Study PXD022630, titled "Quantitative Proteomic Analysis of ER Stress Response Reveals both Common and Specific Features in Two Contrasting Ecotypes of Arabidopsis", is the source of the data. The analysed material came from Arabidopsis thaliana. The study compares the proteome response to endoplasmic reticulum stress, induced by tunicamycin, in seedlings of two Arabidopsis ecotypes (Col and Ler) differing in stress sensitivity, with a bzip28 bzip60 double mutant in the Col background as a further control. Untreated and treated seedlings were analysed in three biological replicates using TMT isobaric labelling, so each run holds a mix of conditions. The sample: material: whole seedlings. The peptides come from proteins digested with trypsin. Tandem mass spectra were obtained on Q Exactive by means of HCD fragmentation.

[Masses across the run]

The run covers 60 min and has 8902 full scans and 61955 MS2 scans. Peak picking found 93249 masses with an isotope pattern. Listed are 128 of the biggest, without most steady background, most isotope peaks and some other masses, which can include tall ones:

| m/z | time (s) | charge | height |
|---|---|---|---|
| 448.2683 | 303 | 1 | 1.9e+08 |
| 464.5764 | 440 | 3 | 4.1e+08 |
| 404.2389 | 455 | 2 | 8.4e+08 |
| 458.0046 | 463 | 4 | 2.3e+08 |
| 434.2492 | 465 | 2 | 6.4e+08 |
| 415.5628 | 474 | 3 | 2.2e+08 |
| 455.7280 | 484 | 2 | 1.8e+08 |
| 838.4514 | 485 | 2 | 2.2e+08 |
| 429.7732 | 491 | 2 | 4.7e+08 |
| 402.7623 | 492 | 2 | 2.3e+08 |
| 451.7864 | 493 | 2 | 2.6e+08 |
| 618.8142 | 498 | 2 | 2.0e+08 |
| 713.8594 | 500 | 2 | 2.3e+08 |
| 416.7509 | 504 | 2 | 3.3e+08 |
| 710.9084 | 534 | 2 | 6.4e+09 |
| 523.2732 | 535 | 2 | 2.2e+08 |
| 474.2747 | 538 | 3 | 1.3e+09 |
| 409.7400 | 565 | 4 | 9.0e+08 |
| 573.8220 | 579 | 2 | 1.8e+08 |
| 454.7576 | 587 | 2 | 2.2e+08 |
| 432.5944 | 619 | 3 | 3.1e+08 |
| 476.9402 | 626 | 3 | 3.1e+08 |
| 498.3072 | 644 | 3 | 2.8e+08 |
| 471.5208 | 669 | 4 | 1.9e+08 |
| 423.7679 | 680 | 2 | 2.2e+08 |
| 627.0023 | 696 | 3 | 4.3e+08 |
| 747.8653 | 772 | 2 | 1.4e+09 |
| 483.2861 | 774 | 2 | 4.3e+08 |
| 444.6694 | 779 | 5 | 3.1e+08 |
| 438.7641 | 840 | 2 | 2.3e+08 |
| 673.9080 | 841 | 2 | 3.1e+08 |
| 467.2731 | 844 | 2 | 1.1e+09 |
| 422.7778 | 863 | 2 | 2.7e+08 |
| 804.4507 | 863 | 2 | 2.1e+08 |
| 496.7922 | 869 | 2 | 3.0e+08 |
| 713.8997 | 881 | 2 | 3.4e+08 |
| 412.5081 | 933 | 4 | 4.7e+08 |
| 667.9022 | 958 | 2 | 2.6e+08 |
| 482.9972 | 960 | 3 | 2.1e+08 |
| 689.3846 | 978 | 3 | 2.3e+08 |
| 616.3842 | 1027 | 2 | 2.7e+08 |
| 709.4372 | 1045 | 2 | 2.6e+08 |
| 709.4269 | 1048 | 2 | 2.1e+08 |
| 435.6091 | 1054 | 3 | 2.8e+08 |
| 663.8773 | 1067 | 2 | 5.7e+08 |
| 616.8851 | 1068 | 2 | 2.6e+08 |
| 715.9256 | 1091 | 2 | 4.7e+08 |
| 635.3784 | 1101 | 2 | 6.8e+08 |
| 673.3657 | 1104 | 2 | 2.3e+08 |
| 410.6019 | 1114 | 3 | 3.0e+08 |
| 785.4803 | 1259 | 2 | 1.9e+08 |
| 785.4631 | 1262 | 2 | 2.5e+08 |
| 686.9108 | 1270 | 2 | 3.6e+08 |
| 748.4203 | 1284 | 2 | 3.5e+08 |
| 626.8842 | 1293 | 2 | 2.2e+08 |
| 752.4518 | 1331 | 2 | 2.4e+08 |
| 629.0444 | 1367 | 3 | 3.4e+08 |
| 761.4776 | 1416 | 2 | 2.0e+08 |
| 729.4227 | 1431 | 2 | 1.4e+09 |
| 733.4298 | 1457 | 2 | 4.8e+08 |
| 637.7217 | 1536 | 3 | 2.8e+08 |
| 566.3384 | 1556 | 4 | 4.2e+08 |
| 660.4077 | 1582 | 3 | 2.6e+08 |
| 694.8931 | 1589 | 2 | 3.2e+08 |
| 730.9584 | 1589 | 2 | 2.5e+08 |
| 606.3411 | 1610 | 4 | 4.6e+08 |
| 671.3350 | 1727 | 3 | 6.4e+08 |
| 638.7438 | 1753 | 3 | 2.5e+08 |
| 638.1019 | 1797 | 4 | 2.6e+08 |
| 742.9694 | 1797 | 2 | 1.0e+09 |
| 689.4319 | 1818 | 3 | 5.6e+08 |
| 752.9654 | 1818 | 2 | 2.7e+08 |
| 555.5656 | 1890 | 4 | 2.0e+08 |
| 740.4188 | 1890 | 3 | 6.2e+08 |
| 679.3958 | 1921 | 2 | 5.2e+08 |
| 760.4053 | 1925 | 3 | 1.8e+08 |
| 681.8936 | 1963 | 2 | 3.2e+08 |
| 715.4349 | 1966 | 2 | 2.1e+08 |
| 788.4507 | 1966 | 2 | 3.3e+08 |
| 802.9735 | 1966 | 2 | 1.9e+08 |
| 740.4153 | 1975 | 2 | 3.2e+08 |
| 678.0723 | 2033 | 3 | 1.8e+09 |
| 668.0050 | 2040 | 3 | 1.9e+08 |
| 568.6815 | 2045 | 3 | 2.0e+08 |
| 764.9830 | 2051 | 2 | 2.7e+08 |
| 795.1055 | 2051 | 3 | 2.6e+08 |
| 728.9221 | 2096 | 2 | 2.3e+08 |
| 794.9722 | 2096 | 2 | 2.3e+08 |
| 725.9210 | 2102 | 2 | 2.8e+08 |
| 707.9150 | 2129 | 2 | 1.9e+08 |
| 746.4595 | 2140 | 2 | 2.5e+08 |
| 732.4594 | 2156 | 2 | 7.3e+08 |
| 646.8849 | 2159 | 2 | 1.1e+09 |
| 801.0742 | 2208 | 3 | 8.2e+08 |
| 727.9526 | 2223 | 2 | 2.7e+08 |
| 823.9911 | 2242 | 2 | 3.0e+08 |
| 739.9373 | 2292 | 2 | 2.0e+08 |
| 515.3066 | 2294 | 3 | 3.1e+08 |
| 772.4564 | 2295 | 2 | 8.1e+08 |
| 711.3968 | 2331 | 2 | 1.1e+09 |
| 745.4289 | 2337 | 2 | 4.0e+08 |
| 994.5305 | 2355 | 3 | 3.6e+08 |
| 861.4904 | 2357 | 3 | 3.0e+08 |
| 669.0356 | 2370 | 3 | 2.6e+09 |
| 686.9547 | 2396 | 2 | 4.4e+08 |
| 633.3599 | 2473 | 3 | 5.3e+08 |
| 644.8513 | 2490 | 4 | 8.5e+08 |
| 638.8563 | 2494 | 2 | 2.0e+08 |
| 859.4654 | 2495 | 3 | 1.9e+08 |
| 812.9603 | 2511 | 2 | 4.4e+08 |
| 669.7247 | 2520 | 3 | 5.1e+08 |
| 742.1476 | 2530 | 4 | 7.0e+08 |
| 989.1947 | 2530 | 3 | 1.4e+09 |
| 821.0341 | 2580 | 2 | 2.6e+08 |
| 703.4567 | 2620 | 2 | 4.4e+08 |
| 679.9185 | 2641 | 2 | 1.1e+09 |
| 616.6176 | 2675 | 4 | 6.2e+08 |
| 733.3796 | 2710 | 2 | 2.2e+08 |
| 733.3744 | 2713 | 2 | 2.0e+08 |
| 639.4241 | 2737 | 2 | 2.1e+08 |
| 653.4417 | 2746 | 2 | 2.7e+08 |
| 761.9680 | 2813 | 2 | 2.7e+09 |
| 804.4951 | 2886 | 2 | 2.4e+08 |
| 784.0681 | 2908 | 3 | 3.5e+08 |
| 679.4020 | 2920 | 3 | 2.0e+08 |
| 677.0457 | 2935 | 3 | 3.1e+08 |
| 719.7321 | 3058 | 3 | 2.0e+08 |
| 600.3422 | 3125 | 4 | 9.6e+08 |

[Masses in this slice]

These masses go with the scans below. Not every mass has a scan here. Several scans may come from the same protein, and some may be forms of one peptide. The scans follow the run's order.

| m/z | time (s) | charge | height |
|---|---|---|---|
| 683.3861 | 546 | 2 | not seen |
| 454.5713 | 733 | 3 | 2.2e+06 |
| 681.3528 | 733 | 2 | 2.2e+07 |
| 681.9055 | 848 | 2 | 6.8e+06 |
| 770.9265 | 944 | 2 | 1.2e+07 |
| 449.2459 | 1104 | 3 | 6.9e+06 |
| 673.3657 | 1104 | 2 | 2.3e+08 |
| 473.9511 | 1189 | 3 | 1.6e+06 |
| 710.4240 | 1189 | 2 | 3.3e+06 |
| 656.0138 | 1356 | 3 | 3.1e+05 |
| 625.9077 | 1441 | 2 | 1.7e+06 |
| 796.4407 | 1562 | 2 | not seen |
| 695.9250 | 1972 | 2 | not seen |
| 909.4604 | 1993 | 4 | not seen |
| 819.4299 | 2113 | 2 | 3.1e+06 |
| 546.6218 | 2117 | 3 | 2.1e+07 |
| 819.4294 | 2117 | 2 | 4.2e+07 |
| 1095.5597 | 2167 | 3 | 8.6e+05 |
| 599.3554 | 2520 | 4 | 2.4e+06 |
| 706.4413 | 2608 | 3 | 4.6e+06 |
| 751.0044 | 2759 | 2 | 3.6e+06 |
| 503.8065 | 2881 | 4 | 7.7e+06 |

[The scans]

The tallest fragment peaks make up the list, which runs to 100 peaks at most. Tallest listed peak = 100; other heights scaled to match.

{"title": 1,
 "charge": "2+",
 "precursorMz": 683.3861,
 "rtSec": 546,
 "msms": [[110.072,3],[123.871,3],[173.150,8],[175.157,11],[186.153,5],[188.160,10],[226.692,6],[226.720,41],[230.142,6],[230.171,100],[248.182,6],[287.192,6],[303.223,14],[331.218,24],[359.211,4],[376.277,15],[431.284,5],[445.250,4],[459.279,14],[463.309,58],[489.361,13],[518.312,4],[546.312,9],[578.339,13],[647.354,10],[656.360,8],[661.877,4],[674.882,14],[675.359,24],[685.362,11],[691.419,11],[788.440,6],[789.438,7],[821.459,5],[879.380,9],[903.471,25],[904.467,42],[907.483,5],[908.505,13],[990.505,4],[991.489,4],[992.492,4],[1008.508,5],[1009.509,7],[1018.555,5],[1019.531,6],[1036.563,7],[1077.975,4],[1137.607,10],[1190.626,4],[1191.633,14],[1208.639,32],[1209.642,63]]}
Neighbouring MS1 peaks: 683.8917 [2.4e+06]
Peptide matches: {"[+229.1629]-TQSELDSK[+229.1629]": "90%"}
Protein: MFP1 (AXX17_At3g16790, A0A178VGM4)
Peak assignments: intact tag = 230.171; a1 = 303.223; b1 = 331.218; y1 = 376.277; a2 = 431.284; y6-H2O++ = 445.250; b2 = 459.279; y2 = 463.309; a3 = 518.312; b3 = 546.312; y3 = 578.339; a4 = 647.354; precursor-NH3++ = 674.882; b4 = 675.359; y4 = 691.419; b5 = 788.440; b6 = 903.471; y6 = 907.483; b7 = 990.505

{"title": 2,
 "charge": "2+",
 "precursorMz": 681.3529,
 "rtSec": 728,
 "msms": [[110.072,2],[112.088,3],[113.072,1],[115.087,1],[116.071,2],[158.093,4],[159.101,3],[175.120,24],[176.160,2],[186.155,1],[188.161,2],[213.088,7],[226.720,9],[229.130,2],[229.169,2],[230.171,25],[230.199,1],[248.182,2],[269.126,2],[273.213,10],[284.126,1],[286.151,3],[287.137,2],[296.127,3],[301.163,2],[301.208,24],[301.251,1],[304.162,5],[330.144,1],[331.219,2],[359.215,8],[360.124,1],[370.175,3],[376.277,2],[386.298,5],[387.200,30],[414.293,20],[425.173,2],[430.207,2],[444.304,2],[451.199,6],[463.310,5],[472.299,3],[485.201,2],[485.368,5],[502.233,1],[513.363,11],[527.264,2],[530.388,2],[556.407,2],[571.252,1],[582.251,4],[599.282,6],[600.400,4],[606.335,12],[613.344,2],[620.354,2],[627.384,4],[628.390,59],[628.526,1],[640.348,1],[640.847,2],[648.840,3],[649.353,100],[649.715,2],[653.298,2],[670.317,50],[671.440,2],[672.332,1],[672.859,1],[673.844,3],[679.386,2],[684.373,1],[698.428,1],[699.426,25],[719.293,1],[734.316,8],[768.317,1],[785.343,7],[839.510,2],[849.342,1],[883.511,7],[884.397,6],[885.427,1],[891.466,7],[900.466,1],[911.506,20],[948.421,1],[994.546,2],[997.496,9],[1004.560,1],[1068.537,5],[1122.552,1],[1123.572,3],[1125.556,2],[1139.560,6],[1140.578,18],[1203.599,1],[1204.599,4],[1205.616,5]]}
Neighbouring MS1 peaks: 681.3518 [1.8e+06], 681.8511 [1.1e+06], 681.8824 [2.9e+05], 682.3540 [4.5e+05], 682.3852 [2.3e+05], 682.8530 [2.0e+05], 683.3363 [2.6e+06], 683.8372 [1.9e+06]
Peptide matches: {"[+229.1629]-ALVDAPDM[+15.9949]ER": "90%"}
Protein: Large ribosomal subunit protein eL14z (RPL14A, Q9SIM4) (or a close relative)
Peak assignments: imm R-NH3 = 112.088; y1-NH3 = 158.093; y1 = 175.120; intact tag = 230.171; a1 = 273.213; internal DAP = 284.126; y2-H2O = 286.151; y2-NH3 = 287.137; b1 = 301.208; y2 = 304.162; internal PDM[+15.9949] = 360.124; a2 = 386.298; y3-CH4SO = 387.200; b2 = 414.293; y7++ = 425.173; y3 = 451.199; a3 = 485.368; y4-CH4SO = 502.233; b3 = 513.363; y5-CH4SO = 599.282; a4 = 600.400; b4 = 628.390; precursor-CH4SO++ = 649.353; y6-CH4SO = 670.317; a5 = 671.440; b5 = 699.426; y6 = 734.316; y7-CH4SO = 785.343; y7 = 849.342; a7 = 883.511; b7 = 911.506; y8 = 948.421; b8-CH4SO = 994.546; y9-CH4SO = 997.496; b9-CH4SO = 1123.572

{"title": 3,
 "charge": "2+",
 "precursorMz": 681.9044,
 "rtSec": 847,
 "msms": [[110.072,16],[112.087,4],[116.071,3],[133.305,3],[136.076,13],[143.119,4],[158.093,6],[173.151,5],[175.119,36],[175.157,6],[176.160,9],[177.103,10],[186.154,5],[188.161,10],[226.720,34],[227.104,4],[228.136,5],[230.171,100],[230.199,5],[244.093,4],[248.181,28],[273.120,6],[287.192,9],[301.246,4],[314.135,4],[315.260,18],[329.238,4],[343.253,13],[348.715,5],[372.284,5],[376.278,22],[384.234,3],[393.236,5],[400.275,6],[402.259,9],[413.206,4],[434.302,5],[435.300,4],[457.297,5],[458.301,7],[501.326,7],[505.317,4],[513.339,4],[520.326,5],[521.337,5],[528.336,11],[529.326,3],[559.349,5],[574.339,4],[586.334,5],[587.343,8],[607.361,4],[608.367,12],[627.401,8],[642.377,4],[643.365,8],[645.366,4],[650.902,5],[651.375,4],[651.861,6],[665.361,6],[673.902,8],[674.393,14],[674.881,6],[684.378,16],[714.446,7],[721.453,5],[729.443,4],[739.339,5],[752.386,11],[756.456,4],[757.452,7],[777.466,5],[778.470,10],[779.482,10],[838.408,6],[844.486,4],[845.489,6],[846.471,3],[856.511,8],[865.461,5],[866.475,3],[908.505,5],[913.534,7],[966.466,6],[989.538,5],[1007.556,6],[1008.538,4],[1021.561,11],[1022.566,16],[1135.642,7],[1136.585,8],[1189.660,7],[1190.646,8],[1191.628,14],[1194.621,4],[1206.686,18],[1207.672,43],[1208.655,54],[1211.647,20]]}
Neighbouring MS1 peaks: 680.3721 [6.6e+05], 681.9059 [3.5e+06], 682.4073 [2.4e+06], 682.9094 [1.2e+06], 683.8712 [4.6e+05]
Peptide matches: {"[+229.1629]-INEGLSSGK[+229.1629]": "90%"}
Protein: Alkaline-phosphatase-like family protein (At4g29680, Q9SU83)
Peak assignments: intact tag = 230.171; a1 = 315.260; b1 = 343.253; y1 = 376.278; b2 = 457.297; y3 = 520.326; b3 = 586.334; y4 = 607.361; b4 = 643.365; b5 = 756.456; y6 = 777.466

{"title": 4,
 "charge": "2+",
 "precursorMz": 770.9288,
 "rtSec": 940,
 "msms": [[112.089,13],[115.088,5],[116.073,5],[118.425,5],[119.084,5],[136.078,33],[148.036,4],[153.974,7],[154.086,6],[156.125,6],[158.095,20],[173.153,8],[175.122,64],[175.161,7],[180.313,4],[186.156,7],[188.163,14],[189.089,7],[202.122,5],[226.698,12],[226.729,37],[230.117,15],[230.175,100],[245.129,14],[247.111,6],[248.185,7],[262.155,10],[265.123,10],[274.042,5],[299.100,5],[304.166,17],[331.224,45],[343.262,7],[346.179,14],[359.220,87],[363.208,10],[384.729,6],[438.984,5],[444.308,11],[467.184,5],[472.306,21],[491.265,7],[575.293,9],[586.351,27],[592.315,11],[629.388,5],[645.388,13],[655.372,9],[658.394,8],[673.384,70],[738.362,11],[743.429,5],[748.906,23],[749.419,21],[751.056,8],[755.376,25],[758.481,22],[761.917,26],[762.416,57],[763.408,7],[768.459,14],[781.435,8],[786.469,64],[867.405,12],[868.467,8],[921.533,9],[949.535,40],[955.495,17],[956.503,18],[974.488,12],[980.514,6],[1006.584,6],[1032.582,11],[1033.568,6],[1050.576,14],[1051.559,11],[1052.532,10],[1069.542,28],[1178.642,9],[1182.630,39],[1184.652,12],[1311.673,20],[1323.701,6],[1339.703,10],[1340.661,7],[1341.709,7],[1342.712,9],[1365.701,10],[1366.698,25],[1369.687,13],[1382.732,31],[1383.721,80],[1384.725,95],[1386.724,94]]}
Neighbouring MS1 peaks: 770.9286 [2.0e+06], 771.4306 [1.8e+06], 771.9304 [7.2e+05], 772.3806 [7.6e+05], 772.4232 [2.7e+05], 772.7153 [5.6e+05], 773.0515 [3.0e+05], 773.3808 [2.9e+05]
Peptide matches: {"[+229.1629]-ELNSIYTQTSR": "99%"}
Protein: MFP1 (AXX17_At3g16790, A0A178VGM4)
Peak assignments: imm R-NH3 = 112.089; imm Y = 136.078; y1-NH3 = 158.095; y1 = 175.122; internal TS = 189.089; internal TQ-CO = 202.122; internal TQ = 230.117; intact tag = 230.175; y2-NH3 = 245.129; internal YT-H2O = 247.111; y2 = 262.155; internal YT = 265.123; a1 = 331.224; y3-NH3 = 346.179; b1 = 359.220; y3 = 363.208; a2 = 444.308; b2 = 472.306; y4 = 491.265; y5-NH3 = 575.293; b3 = 586.351; y5 = 592.315; a4 = 645.388; b4-H2O = 655.372; b4 = 673.384; y6-NH3 = 738.362; y6 = 755.376; a5 = 758.481; precursor-H2O++ = 761.917; precursor-NH3++ = 762.416; b5-H2O = 768.459; b5 = 786.469; y7 = 868.467; a6 = 921.533; b6 = 949.535; y8 = 955.495; y8 isotope = 956.503; b7-H2O = 1032.582; b7-NH3 = 1033.568; b7 = 1050.576; y9-NH3 = 1052.532; y9 = 1069.542; b8 = 1178.642; y10 = 1182.630

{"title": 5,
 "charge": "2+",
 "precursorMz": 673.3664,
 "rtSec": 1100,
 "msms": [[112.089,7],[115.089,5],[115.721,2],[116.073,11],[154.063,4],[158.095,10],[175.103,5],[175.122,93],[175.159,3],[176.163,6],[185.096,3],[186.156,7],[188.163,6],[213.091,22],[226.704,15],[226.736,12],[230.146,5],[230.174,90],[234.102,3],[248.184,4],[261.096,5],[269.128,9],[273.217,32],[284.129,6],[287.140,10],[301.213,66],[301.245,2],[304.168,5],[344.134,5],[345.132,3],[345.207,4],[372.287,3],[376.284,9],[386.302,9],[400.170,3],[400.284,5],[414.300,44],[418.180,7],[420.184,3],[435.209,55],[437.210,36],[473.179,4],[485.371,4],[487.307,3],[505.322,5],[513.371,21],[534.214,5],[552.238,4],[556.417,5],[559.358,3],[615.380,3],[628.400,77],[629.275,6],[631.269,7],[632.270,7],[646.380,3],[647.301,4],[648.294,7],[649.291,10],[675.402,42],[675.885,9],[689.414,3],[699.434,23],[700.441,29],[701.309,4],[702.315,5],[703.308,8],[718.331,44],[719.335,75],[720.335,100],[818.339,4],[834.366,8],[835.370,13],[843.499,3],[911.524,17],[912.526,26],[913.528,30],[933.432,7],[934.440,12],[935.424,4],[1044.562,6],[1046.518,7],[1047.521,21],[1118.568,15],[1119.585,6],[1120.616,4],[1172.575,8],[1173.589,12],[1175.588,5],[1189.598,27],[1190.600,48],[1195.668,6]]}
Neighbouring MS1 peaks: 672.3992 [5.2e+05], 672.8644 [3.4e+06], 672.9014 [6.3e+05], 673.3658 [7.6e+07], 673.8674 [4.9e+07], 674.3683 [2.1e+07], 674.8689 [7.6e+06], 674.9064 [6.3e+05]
Compared with scan 2, the neutral mass is about 15.97 Da lighter. The peaks in common include scan 2's b1, b2, b3, b4, b5, b7, y1 and y2. Shifted by that mass: scan 2's y6 to 718.331.
Peptide matches: {"[+229.1629]-ALVDAPDMER": "99%"}
Protein: Large ribosomal subunit protein eL14z (RPL14A, Q9SIM4) (or a close relative)
Peak assignments: imm R-NH3 = 112.089; y1-NH3 = 158.095; y1 = 175.122; intact tag = 230.174; a1 = 273.217; internal DAP = 284.129; y2-NH3 = 287.140; b1 = 301.213; y2 = 304.168; internal PDM = 344.134; internal PDM isotope = 345.132; a2 = 386.302; b2 = 414.300; y3-NH3 = 418.180; y3 = 435.209; internal PDME = 473.179; a3 = 485.371; b3 = 513.371; b4 = 628.400; y5-H2O = 629.275; y5 = 647.301; b5 = 699.434; y6-NH3 = 701.309; y6 = 718.331; b7 = 911.524

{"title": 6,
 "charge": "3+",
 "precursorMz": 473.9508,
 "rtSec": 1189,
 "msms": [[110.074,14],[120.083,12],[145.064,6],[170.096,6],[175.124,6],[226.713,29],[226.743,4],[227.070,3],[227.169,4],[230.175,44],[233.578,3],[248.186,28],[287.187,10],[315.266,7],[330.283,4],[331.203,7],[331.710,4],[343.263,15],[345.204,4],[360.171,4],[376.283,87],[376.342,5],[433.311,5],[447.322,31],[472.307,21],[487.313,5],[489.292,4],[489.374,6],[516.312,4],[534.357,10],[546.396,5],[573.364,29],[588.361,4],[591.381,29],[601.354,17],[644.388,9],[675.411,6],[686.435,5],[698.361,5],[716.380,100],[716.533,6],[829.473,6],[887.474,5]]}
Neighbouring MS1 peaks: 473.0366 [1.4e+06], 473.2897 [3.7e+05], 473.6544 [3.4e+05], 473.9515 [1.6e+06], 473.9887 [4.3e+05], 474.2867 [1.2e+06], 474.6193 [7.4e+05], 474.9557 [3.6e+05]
Peptide matches: {"[+229.1629]-LEEDLGSAK[+229.1629]": "98%"}
Protein: MFP1 (AXX17_At3g16790, A0A178VGM4)
Peak assignments: internal GS = 145.064; intact tag = 230.175; y4-H2O++ = 287.187; a1 = 315.266; b1 = 343.263; y1 = 376.283; y2 = 447.322; b2 = 472.307; y3 = 534.357; a3 = 573.364; y4 = 591.381; b3 = 601.354; b4-H2O = 698.361; b4 = 716.380; b5 = 829.473

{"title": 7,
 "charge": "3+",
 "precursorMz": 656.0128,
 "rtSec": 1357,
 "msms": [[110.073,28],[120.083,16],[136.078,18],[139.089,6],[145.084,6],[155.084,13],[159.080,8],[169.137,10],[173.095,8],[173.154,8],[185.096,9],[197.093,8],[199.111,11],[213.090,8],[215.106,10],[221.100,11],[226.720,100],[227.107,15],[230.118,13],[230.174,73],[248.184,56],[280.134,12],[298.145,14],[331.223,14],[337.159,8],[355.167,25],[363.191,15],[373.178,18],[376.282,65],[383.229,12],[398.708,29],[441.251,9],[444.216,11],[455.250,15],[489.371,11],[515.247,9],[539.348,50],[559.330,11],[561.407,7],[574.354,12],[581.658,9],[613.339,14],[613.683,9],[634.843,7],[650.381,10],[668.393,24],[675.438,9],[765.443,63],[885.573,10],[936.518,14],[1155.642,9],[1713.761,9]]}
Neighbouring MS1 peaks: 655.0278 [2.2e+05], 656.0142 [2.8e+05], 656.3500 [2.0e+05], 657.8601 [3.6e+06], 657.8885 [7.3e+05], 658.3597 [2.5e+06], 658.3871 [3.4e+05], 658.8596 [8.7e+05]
Peptide matches: {"[+42.0106]-ATTGAAATTEIGNPEYK[+229.1629]": "99%"}
Protein: VLRF1 domain-containing protein (At1g01930, A0A178WFV1)
Peak assignments: imm Y = 136.078; b2-H2O = 197.093; b2 = 215.106; internal TGA = 230.118; intact tag = 230.174; b3-H2O = 298.145; b4-H2O = 355.167; b4 = 373.178; y1 = 376.282; y4++ = 383.229; b5 = 444.216; b6 = 515.247; y2 = 539.348; y3-H2O = 650.381; y3 = 668.393; y4 = 765.443; y6 = 936.518

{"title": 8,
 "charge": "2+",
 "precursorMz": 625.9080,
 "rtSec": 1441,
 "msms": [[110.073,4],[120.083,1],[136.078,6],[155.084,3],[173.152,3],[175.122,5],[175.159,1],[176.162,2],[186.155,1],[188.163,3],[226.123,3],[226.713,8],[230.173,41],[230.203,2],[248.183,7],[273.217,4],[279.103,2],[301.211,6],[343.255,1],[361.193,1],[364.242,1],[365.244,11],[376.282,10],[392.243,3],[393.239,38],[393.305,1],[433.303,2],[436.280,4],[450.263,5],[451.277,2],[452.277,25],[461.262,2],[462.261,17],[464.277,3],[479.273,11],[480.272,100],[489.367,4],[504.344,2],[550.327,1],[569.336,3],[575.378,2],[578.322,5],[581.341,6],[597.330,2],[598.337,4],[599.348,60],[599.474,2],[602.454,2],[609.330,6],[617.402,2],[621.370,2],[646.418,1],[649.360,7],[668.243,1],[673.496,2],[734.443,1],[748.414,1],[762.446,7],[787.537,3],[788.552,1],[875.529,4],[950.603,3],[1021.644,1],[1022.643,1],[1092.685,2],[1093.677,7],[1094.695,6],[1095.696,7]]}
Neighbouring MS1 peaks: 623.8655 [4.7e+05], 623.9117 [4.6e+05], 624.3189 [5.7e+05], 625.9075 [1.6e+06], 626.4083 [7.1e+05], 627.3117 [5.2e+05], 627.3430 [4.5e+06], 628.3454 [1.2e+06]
Peptide matches: {"[+229.1629]-AYNALLK[+229.1629]": "90%"}
Protein: Pentatricopeptide repeat-containing protein At5g42310, chloroplastic (CRP1, Q8L844)
Peak assignments: imm Y = 136.078; intact tag = 230.173; a1 = 273.217; b1 = 301.211; y1 = 376.282; a2 = 436.280; b2 = 464.277; y2 = 489.367; a3 = 550.327; b3 = 578.322; y3 = 602.454; a4 = 621.370; b4 = 649.360; y4 = 673.496; a5 = 734.443; b5 = 762.446; y5 = 787.537; y5 isotope = 788.552; b6 = 875.529; y6 = 950.603

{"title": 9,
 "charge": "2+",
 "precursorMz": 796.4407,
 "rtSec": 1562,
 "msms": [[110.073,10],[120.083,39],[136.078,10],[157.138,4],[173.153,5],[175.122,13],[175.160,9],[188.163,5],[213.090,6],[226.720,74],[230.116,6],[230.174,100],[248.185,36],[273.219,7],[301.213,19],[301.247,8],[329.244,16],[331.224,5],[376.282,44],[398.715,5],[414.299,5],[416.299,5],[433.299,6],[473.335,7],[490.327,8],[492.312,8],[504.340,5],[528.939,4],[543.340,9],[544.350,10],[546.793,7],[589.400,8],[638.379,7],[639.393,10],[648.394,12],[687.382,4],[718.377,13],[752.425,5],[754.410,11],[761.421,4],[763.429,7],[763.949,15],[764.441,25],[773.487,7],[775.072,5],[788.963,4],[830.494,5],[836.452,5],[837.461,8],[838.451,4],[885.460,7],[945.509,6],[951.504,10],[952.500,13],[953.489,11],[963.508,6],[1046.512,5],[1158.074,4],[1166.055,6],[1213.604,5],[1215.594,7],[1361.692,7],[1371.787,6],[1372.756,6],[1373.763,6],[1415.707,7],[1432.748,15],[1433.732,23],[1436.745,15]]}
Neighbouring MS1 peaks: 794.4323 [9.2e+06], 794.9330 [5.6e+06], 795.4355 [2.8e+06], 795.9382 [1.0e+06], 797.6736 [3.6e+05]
Peptide matches: {"[+229.1629]-VYFDM[+15.9949]TVGGK[+229.1629] at M+1": "99%"}
Protein: Peptidyl-prolyl cis-trans isomerase CYP19-1 (CYP19-1, Q38900)
Peak assignments: imm F = 120.083; imm Y = 136.078; intact tag = 230.174; a1 = 301.247; b1 = 329.244; y1 = 376.282; y2 = 433.299; y3 = 490.327; b2 = 492.312; y4 = 589.400; b3 = 639.393; b4 = 754.410; precursor-CH4SO++ = 763.949; precursor-CH4SO++ isotope = 764.441; y6-CH4SO = 773.487; y6 = 837.461; y6 isotope = 838.451; y7 = 952.500; y7 isotope = 953.489; b9 = 1215.594

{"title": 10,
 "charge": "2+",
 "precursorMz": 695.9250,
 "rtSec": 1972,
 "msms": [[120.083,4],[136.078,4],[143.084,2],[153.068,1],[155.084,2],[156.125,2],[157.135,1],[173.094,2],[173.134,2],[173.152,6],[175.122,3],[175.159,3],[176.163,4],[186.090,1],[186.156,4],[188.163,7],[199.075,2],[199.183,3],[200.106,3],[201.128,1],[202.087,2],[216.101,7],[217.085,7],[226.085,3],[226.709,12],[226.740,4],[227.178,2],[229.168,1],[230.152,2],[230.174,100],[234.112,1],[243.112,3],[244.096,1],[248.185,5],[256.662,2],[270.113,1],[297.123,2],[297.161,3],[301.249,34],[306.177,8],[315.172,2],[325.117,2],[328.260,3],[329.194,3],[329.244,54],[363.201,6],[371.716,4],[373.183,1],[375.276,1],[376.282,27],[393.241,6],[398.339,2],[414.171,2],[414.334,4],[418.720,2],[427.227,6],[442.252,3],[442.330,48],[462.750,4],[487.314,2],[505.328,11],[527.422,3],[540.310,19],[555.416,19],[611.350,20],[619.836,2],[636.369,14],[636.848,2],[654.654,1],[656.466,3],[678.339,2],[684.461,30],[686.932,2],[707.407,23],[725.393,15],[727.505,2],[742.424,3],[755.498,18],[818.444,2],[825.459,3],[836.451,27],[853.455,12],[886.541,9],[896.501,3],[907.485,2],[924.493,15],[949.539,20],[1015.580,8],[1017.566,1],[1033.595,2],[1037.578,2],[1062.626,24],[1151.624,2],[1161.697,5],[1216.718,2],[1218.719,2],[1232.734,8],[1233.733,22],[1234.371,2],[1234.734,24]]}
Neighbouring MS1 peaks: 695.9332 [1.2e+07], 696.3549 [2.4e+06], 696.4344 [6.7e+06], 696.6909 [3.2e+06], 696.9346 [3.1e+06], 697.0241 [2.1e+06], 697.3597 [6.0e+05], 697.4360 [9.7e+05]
Peptide matches: {"[+229.1629]-VLIEAMEK[+229.1629]": "90%"}
Protein: Large ribosomal subunit protein eL14z (RPL14A, Q9SIM4)
Peak assignments: internal LI-CO = 199.183; internal LI = 227.178; intact tag = 230.174; a1 = 301.249; b1 = 329.244; y1 = 376.282; a2 = 414.334; b2 = 442.330; y2-H2O = 487.314; y2 = 505.328; a3 = 527.422; b3 = 555.416; y3 = 636.369; a4 = 656.466; b4 = 684.461; precursor-H2O++ = 686.932; y4 = 707.407; a5 = 727.505; b5 = 755.498; y5-H2O = 818.444; y5 = 836.451; b6 = 886.541; y6 = 949.539; b7 = 1015.580; y7 = 1062.626
Likely also present: [+229.1629]-YFANQALNSIDGSTAAQS (3+), giving y2 = 234.112; b2 = 540.310; b3 = 611.350; b4 = 725.393; b5 = 853.455; b6 = 924.493; b7 = 1037.578; b8 = 1151.624

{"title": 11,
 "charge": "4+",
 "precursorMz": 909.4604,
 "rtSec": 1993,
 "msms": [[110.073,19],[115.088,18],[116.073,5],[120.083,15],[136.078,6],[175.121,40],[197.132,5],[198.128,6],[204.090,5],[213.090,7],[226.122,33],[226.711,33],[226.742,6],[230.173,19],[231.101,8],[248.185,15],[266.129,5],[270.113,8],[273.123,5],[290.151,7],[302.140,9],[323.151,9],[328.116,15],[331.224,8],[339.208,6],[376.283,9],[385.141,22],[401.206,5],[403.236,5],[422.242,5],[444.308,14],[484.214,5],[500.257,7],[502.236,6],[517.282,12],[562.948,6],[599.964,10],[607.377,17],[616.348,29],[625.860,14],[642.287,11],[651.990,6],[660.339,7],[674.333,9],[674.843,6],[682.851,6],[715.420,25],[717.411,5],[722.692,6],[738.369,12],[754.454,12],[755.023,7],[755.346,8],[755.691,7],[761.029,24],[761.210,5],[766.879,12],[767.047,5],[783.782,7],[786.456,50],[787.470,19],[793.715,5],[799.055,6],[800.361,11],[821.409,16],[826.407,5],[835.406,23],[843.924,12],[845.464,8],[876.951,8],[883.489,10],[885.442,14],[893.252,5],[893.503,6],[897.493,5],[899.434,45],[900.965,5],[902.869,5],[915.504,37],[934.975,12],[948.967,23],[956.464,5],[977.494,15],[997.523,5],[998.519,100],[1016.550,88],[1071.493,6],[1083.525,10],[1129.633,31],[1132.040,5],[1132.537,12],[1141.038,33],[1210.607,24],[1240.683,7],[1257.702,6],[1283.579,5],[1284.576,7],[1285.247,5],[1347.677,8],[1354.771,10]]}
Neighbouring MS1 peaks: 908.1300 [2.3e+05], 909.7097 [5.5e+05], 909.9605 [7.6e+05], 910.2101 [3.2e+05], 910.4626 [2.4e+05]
Peptide matches: {"[+229.1629]-TLYFEDPDHQGHQVGPDDPQITEAVVNIDR": "99%"}
Protein: Alkaline-phosphatase-like family protein (At4g29680, Q9SU83)
Peak assignments: imm H = 110.073; imm F = 120.083; imm Y = 136.078; y1 = 175.121; internal PQ-CO = 198.128; internal DP = 213.090; internal PQ = 226.122; intact tag = 230.173; internal TE = 231.101; internal HQ = 266.129; internal GPD = 270.113; y2-NH3 = 273.123; y2 = 290.151; internal TEA = 302.140; internal HQG = 323.151; internal DPD = 328.116; b1 = 331.224; internal PQI = 339.208; internal GPDD = 385.141; internal TEAV = 401.206; y3 = 403.236; b2 = 444.308; y4-NH3 = 500.257; y4 = 517.282; b13+++ = 599.964; b3 = 607.377; y5 = 616.348; b15+++ = 651.990; b9++ = 674.333; b9++ isotope = 674.843; y6 = 715.420; b17+++ = 722.692; b10++ = 738.369; b4 = 754.454; b18+++ = 761.029; b11++ = 766.879; y7 = 786.456; y7 isotope = 787.470; b12-H2O++ = 826.407; b12++ = 835.406; b5 = 883.489; y8-H2O = 897.493; b13++ = 899.434; y8 = 915.504; b14++ = 948.967; b15++ = 977.494; b6 = 998.519; y9 = 1016.550; b17++ = 1083.525; y10 = 1129.633; b18-H2O++ = 1132.040; b18-NH3++ = 1132.537; b18++ = 1141.038; b8 = 1210.607; y11-NH3 = 1240.683; y11 = 1257.702; b9 = 1347.677; y12 = 1354.771

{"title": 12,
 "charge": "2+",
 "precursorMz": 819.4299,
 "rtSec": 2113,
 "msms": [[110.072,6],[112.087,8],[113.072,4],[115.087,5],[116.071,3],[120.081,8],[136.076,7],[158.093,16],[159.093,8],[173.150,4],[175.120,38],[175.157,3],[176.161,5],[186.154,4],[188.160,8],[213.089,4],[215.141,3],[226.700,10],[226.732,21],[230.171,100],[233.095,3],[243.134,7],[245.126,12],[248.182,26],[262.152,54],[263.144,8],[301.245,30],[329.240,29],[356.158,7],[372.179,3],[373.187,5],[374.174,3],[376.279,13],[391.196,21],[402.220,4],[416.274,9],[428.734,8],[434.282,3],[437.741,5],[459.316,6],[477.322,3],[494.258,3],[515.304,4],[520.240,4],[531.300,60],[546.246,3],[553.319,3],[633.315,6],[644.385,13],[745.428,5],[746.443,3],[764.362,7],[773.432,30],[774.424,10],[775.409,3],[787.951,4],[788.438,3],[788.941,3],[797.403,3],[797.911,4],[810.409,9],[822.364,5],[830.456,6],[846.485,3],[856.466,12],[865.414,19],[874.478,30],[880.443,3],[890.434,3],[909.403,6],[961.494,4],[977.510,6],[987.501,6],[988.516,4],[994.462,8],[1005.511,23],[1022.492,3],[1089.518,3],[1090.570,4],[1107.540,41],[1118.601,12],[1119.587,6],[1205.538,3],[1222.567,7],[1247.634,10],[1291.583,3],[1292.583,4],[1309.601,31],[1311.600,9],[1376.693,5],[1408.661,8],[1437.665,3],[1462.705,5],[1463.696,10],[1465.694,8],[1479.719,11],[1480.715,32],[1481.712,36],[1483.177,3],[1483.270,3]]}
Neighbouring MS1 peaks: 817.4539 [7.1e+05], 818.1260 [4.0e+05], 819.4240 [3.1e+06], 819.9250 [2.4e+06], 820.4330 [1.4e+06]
Peptide matches: {"[+229.1629]-VSDLETMLEESR": "99%"}
Protein: MFP1 (AXX17_At3g16790, A0A178VGM4)
Peak assignments: imm R-NH3 = 112.087; y1-NH3 = 158.093; y1 = 175.120; internal LE-CO = 215.141; intact tag = 230.171; internal TM = 233.095; internal LE = 243.134; y2-NH3 = 245.126; y2 = 262.152; a1 = 301.245; b1 = 329.240; internal LEE = 372.179; y3-H2O = 373.187; y3-NH3 = 374.174; y3 = 391.196; b2 = 416.274; y4 = 520.240; b3 = 531.300; b4 = 644.385; a5 = 745.428; a5 isotope = 746.443; y6 = 764.362; b5 = 773.432; b5 isotope = 774.424; precursor-H2O++ = 810.409; a6 = 846.485; b6-H2O = 856.466; y7 = 865.414; b6 = 874.478; a7 = 977.510; b7-H2O = 987.501; b7-H2O isotope = 988.516; y8 = 994.462; b7 = 1005.511; y9-H2O = 1089.518; y9 = 1107.540; b8 = 1118.601; b8 isotope = 1119.587; y10-NH3 = 1205.538; y10 = 1222.567; b9 = 1247.634; y11-H2O = 1291.583; y11-NH3 = 1292.583; y11 = 1309.601; b10 = 1376.693

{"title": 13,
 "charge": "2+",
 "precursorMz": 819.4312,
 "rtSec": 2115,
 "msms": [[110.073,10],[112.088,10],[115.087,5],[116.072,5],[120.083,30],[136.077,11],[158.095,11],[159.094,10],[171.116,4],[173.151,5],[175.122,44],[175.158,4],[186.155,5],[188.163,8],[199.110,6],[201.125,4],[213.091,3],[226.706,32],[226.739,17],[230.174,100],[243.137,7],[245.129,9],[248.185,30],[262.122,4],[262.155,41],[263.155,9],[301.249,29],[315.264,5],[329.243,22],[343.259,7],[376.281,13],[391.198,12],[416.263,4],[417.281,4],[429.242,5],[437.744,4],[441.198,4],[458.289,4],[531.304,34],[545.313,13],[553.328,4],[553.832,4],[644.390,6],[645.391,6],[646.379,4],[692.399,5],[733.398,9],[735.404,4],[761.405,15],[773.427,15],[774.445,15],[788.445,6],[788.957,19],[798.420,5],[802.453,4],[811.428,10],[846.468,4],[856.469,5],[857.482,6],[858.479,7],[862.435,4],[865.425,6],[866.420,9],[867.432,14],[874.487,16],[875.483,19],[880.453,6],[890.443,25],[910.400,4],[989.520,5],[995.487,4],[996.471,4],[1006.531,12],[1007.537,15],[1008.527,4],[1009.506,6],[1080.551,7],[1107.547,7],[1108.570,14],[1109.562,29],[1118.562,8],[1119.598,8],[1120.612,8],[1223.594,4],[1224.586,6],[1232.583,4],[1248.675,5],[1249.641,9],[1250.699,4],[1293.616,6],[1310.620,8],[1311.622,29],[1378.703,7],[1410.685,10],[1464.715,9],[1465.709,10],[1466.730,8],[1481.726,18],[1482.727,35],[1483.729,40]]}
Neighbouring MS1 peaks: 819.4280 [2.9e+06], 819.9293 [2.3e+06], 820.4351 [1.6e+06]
The same precursor as scan 12 and at about the same time. Recurring here: scan 12's b4, b5, b6, y1, y2, y3, y7 and y9.
Peptide matches: {"[+229.1629]-VSDLETMLEESR": "99%"}
Protein: MFP1 (AXX17_At3g16790, A0A178VGM4)
Peak assignments: imm R-NH3 = 112.088; y1-NH3 = 158.095; y1 = 175.122; intact tag = 230.174; y2-NH3 = 245.129; y2 = 262.155; y2 isotope = 263.155; a1 = 301.249; b1 = 329.243; y3 = 391.198; b3 = 531.304; b4 = 644.390; b5 = 773.427; b6-H2O = 856.469; y7 = 865.425; b6 = 874.487; y9 = 1107.547

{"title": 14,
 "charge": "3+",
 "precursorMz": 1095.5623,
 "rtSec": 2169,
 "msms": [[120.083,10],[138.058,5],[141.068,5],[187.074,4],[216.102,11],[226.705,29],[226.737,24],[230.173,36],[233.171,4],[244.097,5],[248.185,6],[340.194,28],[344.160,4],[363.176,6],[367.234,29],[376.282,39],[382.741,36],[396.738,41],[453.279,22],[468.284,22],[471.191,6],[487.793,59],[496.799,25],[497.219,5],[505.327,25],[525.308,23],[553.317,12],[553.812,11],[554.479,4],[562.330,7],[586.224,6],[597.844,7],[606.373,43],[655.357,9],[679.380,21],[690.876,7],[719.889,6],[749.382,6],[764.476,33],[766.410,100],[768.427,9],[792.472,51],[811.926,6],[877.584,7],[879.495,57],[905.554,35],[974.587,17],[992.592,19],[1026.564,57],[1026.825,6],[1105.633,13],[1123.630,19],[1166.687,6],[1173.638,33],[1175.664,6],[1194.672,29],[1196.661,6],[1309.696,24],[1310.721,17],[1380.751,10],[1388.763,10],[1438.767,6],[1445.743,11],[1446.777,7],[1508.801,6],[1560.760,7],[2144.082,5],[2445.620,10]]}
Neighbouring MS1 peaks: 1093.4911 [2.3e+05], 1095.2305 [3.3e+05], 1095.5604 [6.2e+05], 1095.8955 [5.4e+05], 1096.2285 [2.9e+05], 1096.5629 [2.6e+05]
Peptide matches: {"[+229.1629]-HTGPGILSMAN[+0.9840]AGANTNGSQFFIC[+57.0215]TEK[+229.1629] at M+2": "90%"}
Protein: Peptidyl-prolyl cis-trans isomerase CYP19-1 (CYP19-1, Q38900)
Peak assignments: imm F = 120.083; internal AN[+0.9840] = 187.074; internal NT = 216.102; intact tag = 230.173; internal N[+0.9840]AG = 244.097; b5++ = 340.194; internal GANT = 344.160; internal SQF = 363.176; b1 = 367.234; y1 = 376.282; b6++ = 396.738; b7++ = 453.279; b2 = 468.284; b8-H2O++ = 487.793; b8++ = 496.799; y2 = 505.327; b3 = 525.308; b9-H2O++ = 553.317; b9-H2O++ isotope = 553.812; b9++ = 562.330; b10++ = 597.844; y3 = 606.373; b11++ = 655.357; b5 = 679.380; b12++ = 690.876; y4-NH3 = 749.382; a6 = 764.476; y4 = 766.410; b6 = 792.472; b15++ = 811.926; y5 = 879.495; b7 = 905.554; b8-H2O = 974.587; b8 = 992.592; y6 = 1026.564; b9-H2O = 1105.633; b9 = 1123.630; a10 = 1166.687; y7 = 1173.638; b10 = 1194.672; b11 = 1309.696; b11 isotope = 1310.721; b12 = 1380.751; y10 = 1445.743; b14 = 1508.801

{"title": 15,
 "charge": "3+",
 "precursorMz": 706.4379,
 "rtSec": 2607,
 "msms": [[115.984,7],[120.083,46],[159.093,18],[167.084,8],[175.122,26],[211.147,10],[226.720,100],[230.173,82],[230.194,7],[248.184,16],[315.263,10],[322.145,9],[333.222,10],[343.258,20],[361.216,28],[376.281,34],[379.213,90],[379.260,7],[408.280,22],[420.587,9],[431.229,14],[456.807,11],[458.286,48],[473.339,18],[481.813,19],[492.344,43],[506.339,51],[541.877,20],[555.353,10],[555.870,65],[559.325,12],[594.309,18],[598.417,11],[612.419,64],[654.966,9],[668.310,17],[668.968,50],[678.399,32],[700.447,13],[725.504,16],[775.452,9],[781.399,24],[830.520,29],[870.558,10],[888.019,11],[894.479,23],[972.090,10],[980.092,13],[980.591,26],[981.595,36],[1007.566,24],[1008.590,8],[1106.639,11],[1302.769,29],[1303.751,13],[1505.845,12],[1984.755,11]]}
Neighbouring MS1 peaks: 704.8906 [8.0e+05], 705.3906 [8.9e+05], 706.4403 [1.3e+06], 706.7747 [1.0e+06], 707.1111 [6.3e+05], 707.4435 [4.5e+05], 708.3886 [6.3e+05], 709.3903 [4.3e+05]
Peptide matches: {"[+229.1629]-LDK[+229.1629]PVVLLISSDGFR": "99%"}
Protein: Alkaline-phosphatase-like family protein (At4g29680, Q9SU83)
Peak assignments: imm F = 120.083; y1 = 175.122; intact tag = 230.173; a1 = 315.263; b1 = 343.258; y3 = 379.213; b3++ = 408.280; b4++ = 456.807; b2 = 458.286; b5++ = 506.339; b6++ = 555.870; b7++ = 612.419; y6 = 668.310; b8++ = 668.968; precursor-H2O+++ = 700.447; b9++ = 725.504; y7 = 781.399; y13++ = 830.520; y14++ = 888.019; y8 = 894.479; b14++ = 972.090; y9 = 1007.566; y10 = 1106.639; y12 = 1302.769; y12 isotope = 1303.751

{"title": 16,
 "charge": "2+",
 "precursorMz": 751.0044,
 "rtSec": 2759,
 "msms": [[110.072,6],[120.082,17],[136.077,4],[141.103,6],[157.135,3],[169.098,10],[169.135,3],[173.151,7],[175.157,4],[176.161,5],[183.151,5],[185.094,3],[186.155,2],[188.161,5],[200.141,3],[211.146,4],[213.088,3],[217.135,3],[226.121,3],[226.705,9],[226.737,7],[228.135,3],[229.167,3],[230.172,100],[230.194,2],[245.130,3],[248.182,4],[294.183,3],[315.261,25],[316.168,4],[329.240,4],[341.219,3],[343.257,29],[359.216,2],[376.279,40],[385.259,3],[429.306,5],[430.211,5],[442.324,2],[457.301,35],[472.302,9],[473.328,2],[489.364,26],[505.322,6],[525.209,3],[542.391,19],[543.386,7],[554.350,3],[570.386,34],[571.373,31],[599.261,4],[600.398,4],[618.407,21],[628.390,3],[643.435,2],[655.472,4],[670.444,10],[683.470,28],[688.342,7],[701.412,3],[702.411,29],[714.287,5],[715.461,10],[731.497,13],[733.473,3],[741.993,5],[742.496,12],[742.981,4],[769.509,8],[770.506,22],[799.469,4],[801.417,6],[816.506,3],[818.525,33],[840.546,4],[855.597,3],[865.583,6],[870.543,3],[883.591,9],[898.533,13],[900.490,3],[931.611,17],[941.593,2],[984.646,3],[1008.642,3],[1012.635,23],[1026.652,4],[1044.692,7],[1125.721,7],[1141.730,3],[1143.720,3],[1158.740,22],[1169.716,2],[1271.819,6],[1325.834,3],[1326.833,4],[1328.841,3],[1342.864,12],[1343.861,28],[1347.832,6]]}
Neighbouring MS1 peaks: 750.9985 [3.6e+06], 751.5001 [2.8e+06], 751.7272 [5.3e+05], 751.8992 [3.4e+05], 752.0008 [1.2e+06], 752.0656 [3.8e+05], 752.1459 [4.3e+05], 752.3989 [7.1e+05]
Peptide matches: {"[+229.1629]-INLLSLELK[+229.1629]": "99%"}
Protein: MFP1 (AXX17_At3g16790, A0A178VGM4)
Peak assignments: internal NL-CO = 200.141; internal NL = 228.135; intact tag = 230.172; a1 = 315.261; internal NLL = 341.219; b1 = 343.257; y1 = 376.279; a2 = 429.306; b2 = 457.301; y2 = 489.364; a3 = 542.391; a3 isotope = 543.386; b3 = 570.386; y3-H2O = 600.398; y3 = 618.407; a4 = 655.472; b4 = 683.470; y4 = 731.497; precursor-H2O++ = 741.993; b5 = 770.506; y5 = 818.525; a6 = 855.597; b6-H2O = 865.583; b6 = 883.591; y6 = 931.611; a7 = 984.646; b7 = 1012.635; y7 = 1044.692; b8 = 1125.721; y8 = 1158.740

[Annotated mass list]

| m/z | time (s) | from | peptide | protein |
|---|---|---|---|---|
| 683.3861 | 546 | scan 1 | [+229.1629]-TQSELDSK[+229.1629] | MFP1 (A0A178VGM4) |
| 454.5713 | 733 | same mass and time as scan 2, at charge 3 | [+229.1629]-ALVDAPDM[+15.9949]ER | RPL14A (or a close relative) |
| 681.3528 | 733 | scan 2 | [+229.1629]-ALVDAPDM[+15.9949]ER | RPL14A (or a close relative) |
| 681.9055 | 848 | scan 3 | [+229.1629]-INEGLSSGK[+229.1629] | Alkaline-phosphatase-like family protein (Q9SU83) |
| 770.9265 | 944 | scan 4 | [+229.1629]-ELNSIYTQTSR | MFP1 (A0A178VGM4) |
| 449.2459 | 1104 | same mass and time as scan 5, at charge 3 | [+229.1629]-ALVDAPDMER | RPL14A (or a close relative) |
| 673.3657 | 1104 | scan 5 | [+229.1629]-ALVDAPDMER | RPL14A (or a close relative) |
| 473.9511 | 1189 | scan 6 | [+229.1629]-LEEDLGSAK[+229.1629] | MFP1 (A0A178VGM4) |
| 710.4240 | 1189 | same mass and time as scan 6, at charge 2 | [+229.1629]-LEEDLGSAK[+229.1629] | MFP1 (A0A178VGM4) |
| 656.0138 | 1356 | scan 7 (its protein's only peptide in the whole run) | [+42.0106]-ATTGAAATTEIGNPEYK[+229.1629] | VLRF1 domain-containing protein (A0A178WFV1) (rests on one peptide) |
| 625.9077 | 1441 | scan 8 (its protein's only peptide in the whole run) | [+229.1629]-AYNALLK[+229.1629] | CRP1 (rests on one peptide) |
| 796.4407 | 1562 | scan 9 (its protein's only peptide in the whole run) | [+229.1629]-VYFDM[+15.9949]TVGGK[+229.1629] at M+1 | CYP19-1 (rests on one peptide) |
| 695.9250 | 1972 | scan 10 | [+229.1629]-VLIEAMEK[+229.1629] | RPL14A |
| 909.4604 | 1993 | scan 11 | [+229.1629]-TLYFEDPDHQGHQVGPDDPQITEAVVNIDR | Alkaline-phosphatase-like family protein (Q9SU83) |
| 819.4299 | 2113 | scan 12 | [+229.1629]-VSDLETMLEESR | MFP1 (A0A178VGM4) |
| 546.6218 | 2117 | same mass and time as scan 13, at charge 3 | [+229.1629]-VSDLETMLEESR | MFP1 (A0A178VGM4) |
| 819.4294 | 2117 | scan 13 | [+229.1629]-VSDLETMLEESR | MFP1 (A0A178VGM4) |
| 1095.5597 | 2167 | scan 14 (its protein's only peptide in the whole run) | [+229.1629]-HTGPGILSMAN[+0.9840]AGANTNGSQFFIC[+57.0215]TEK[+229.1629] at M+2 | CYP19-1 (rests on one peptide) |
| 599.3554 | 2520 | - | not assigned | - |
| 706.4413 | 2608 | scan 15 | [+229.1629]-LDK[+229.1629]PVVLLISSDGFR | Alkaline-phosphatase-like family protein (Q9SU83) |
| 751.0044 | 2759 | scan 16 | [+229.1629]-INLLSLELK[+229.1629] | MFP1 (A0A178VGM4) |
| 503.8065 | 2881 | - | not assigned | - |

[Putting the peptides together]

- Scans 1, 4, 6, 12, 13 and 16: 5 peptides of MFP1 (AXX17_At3g16790, A0A178VGM4). These scans cover residues 268-276, 298-308, 327-334, 454-465 and 671-679 of its 723 residues.
- Scans 2, 5 and 10: 2 peptides of Large ribosomal subunit protein eL14z (RPL14A, Q9SIM4). These scans cover residues 36-45 and 70-77 of its 134 residues. 1 of the peptides could also come from a close relative.
- Scans 3, 11 and 15: 3 peptides of Alkaline-phosphatase-like family protein (At4g29680, Q9SU83). These scans cover residues 104-118, 264-293 and 370-378 of its 496 residues.
- Scans 9 and 14: 2 peptides of Peptidyl-prolyl cis-trans isomerase CYP19-1 (CYP19-1, Q38900). These scans cover residues 7-16 and 100-126 of its 173 residues.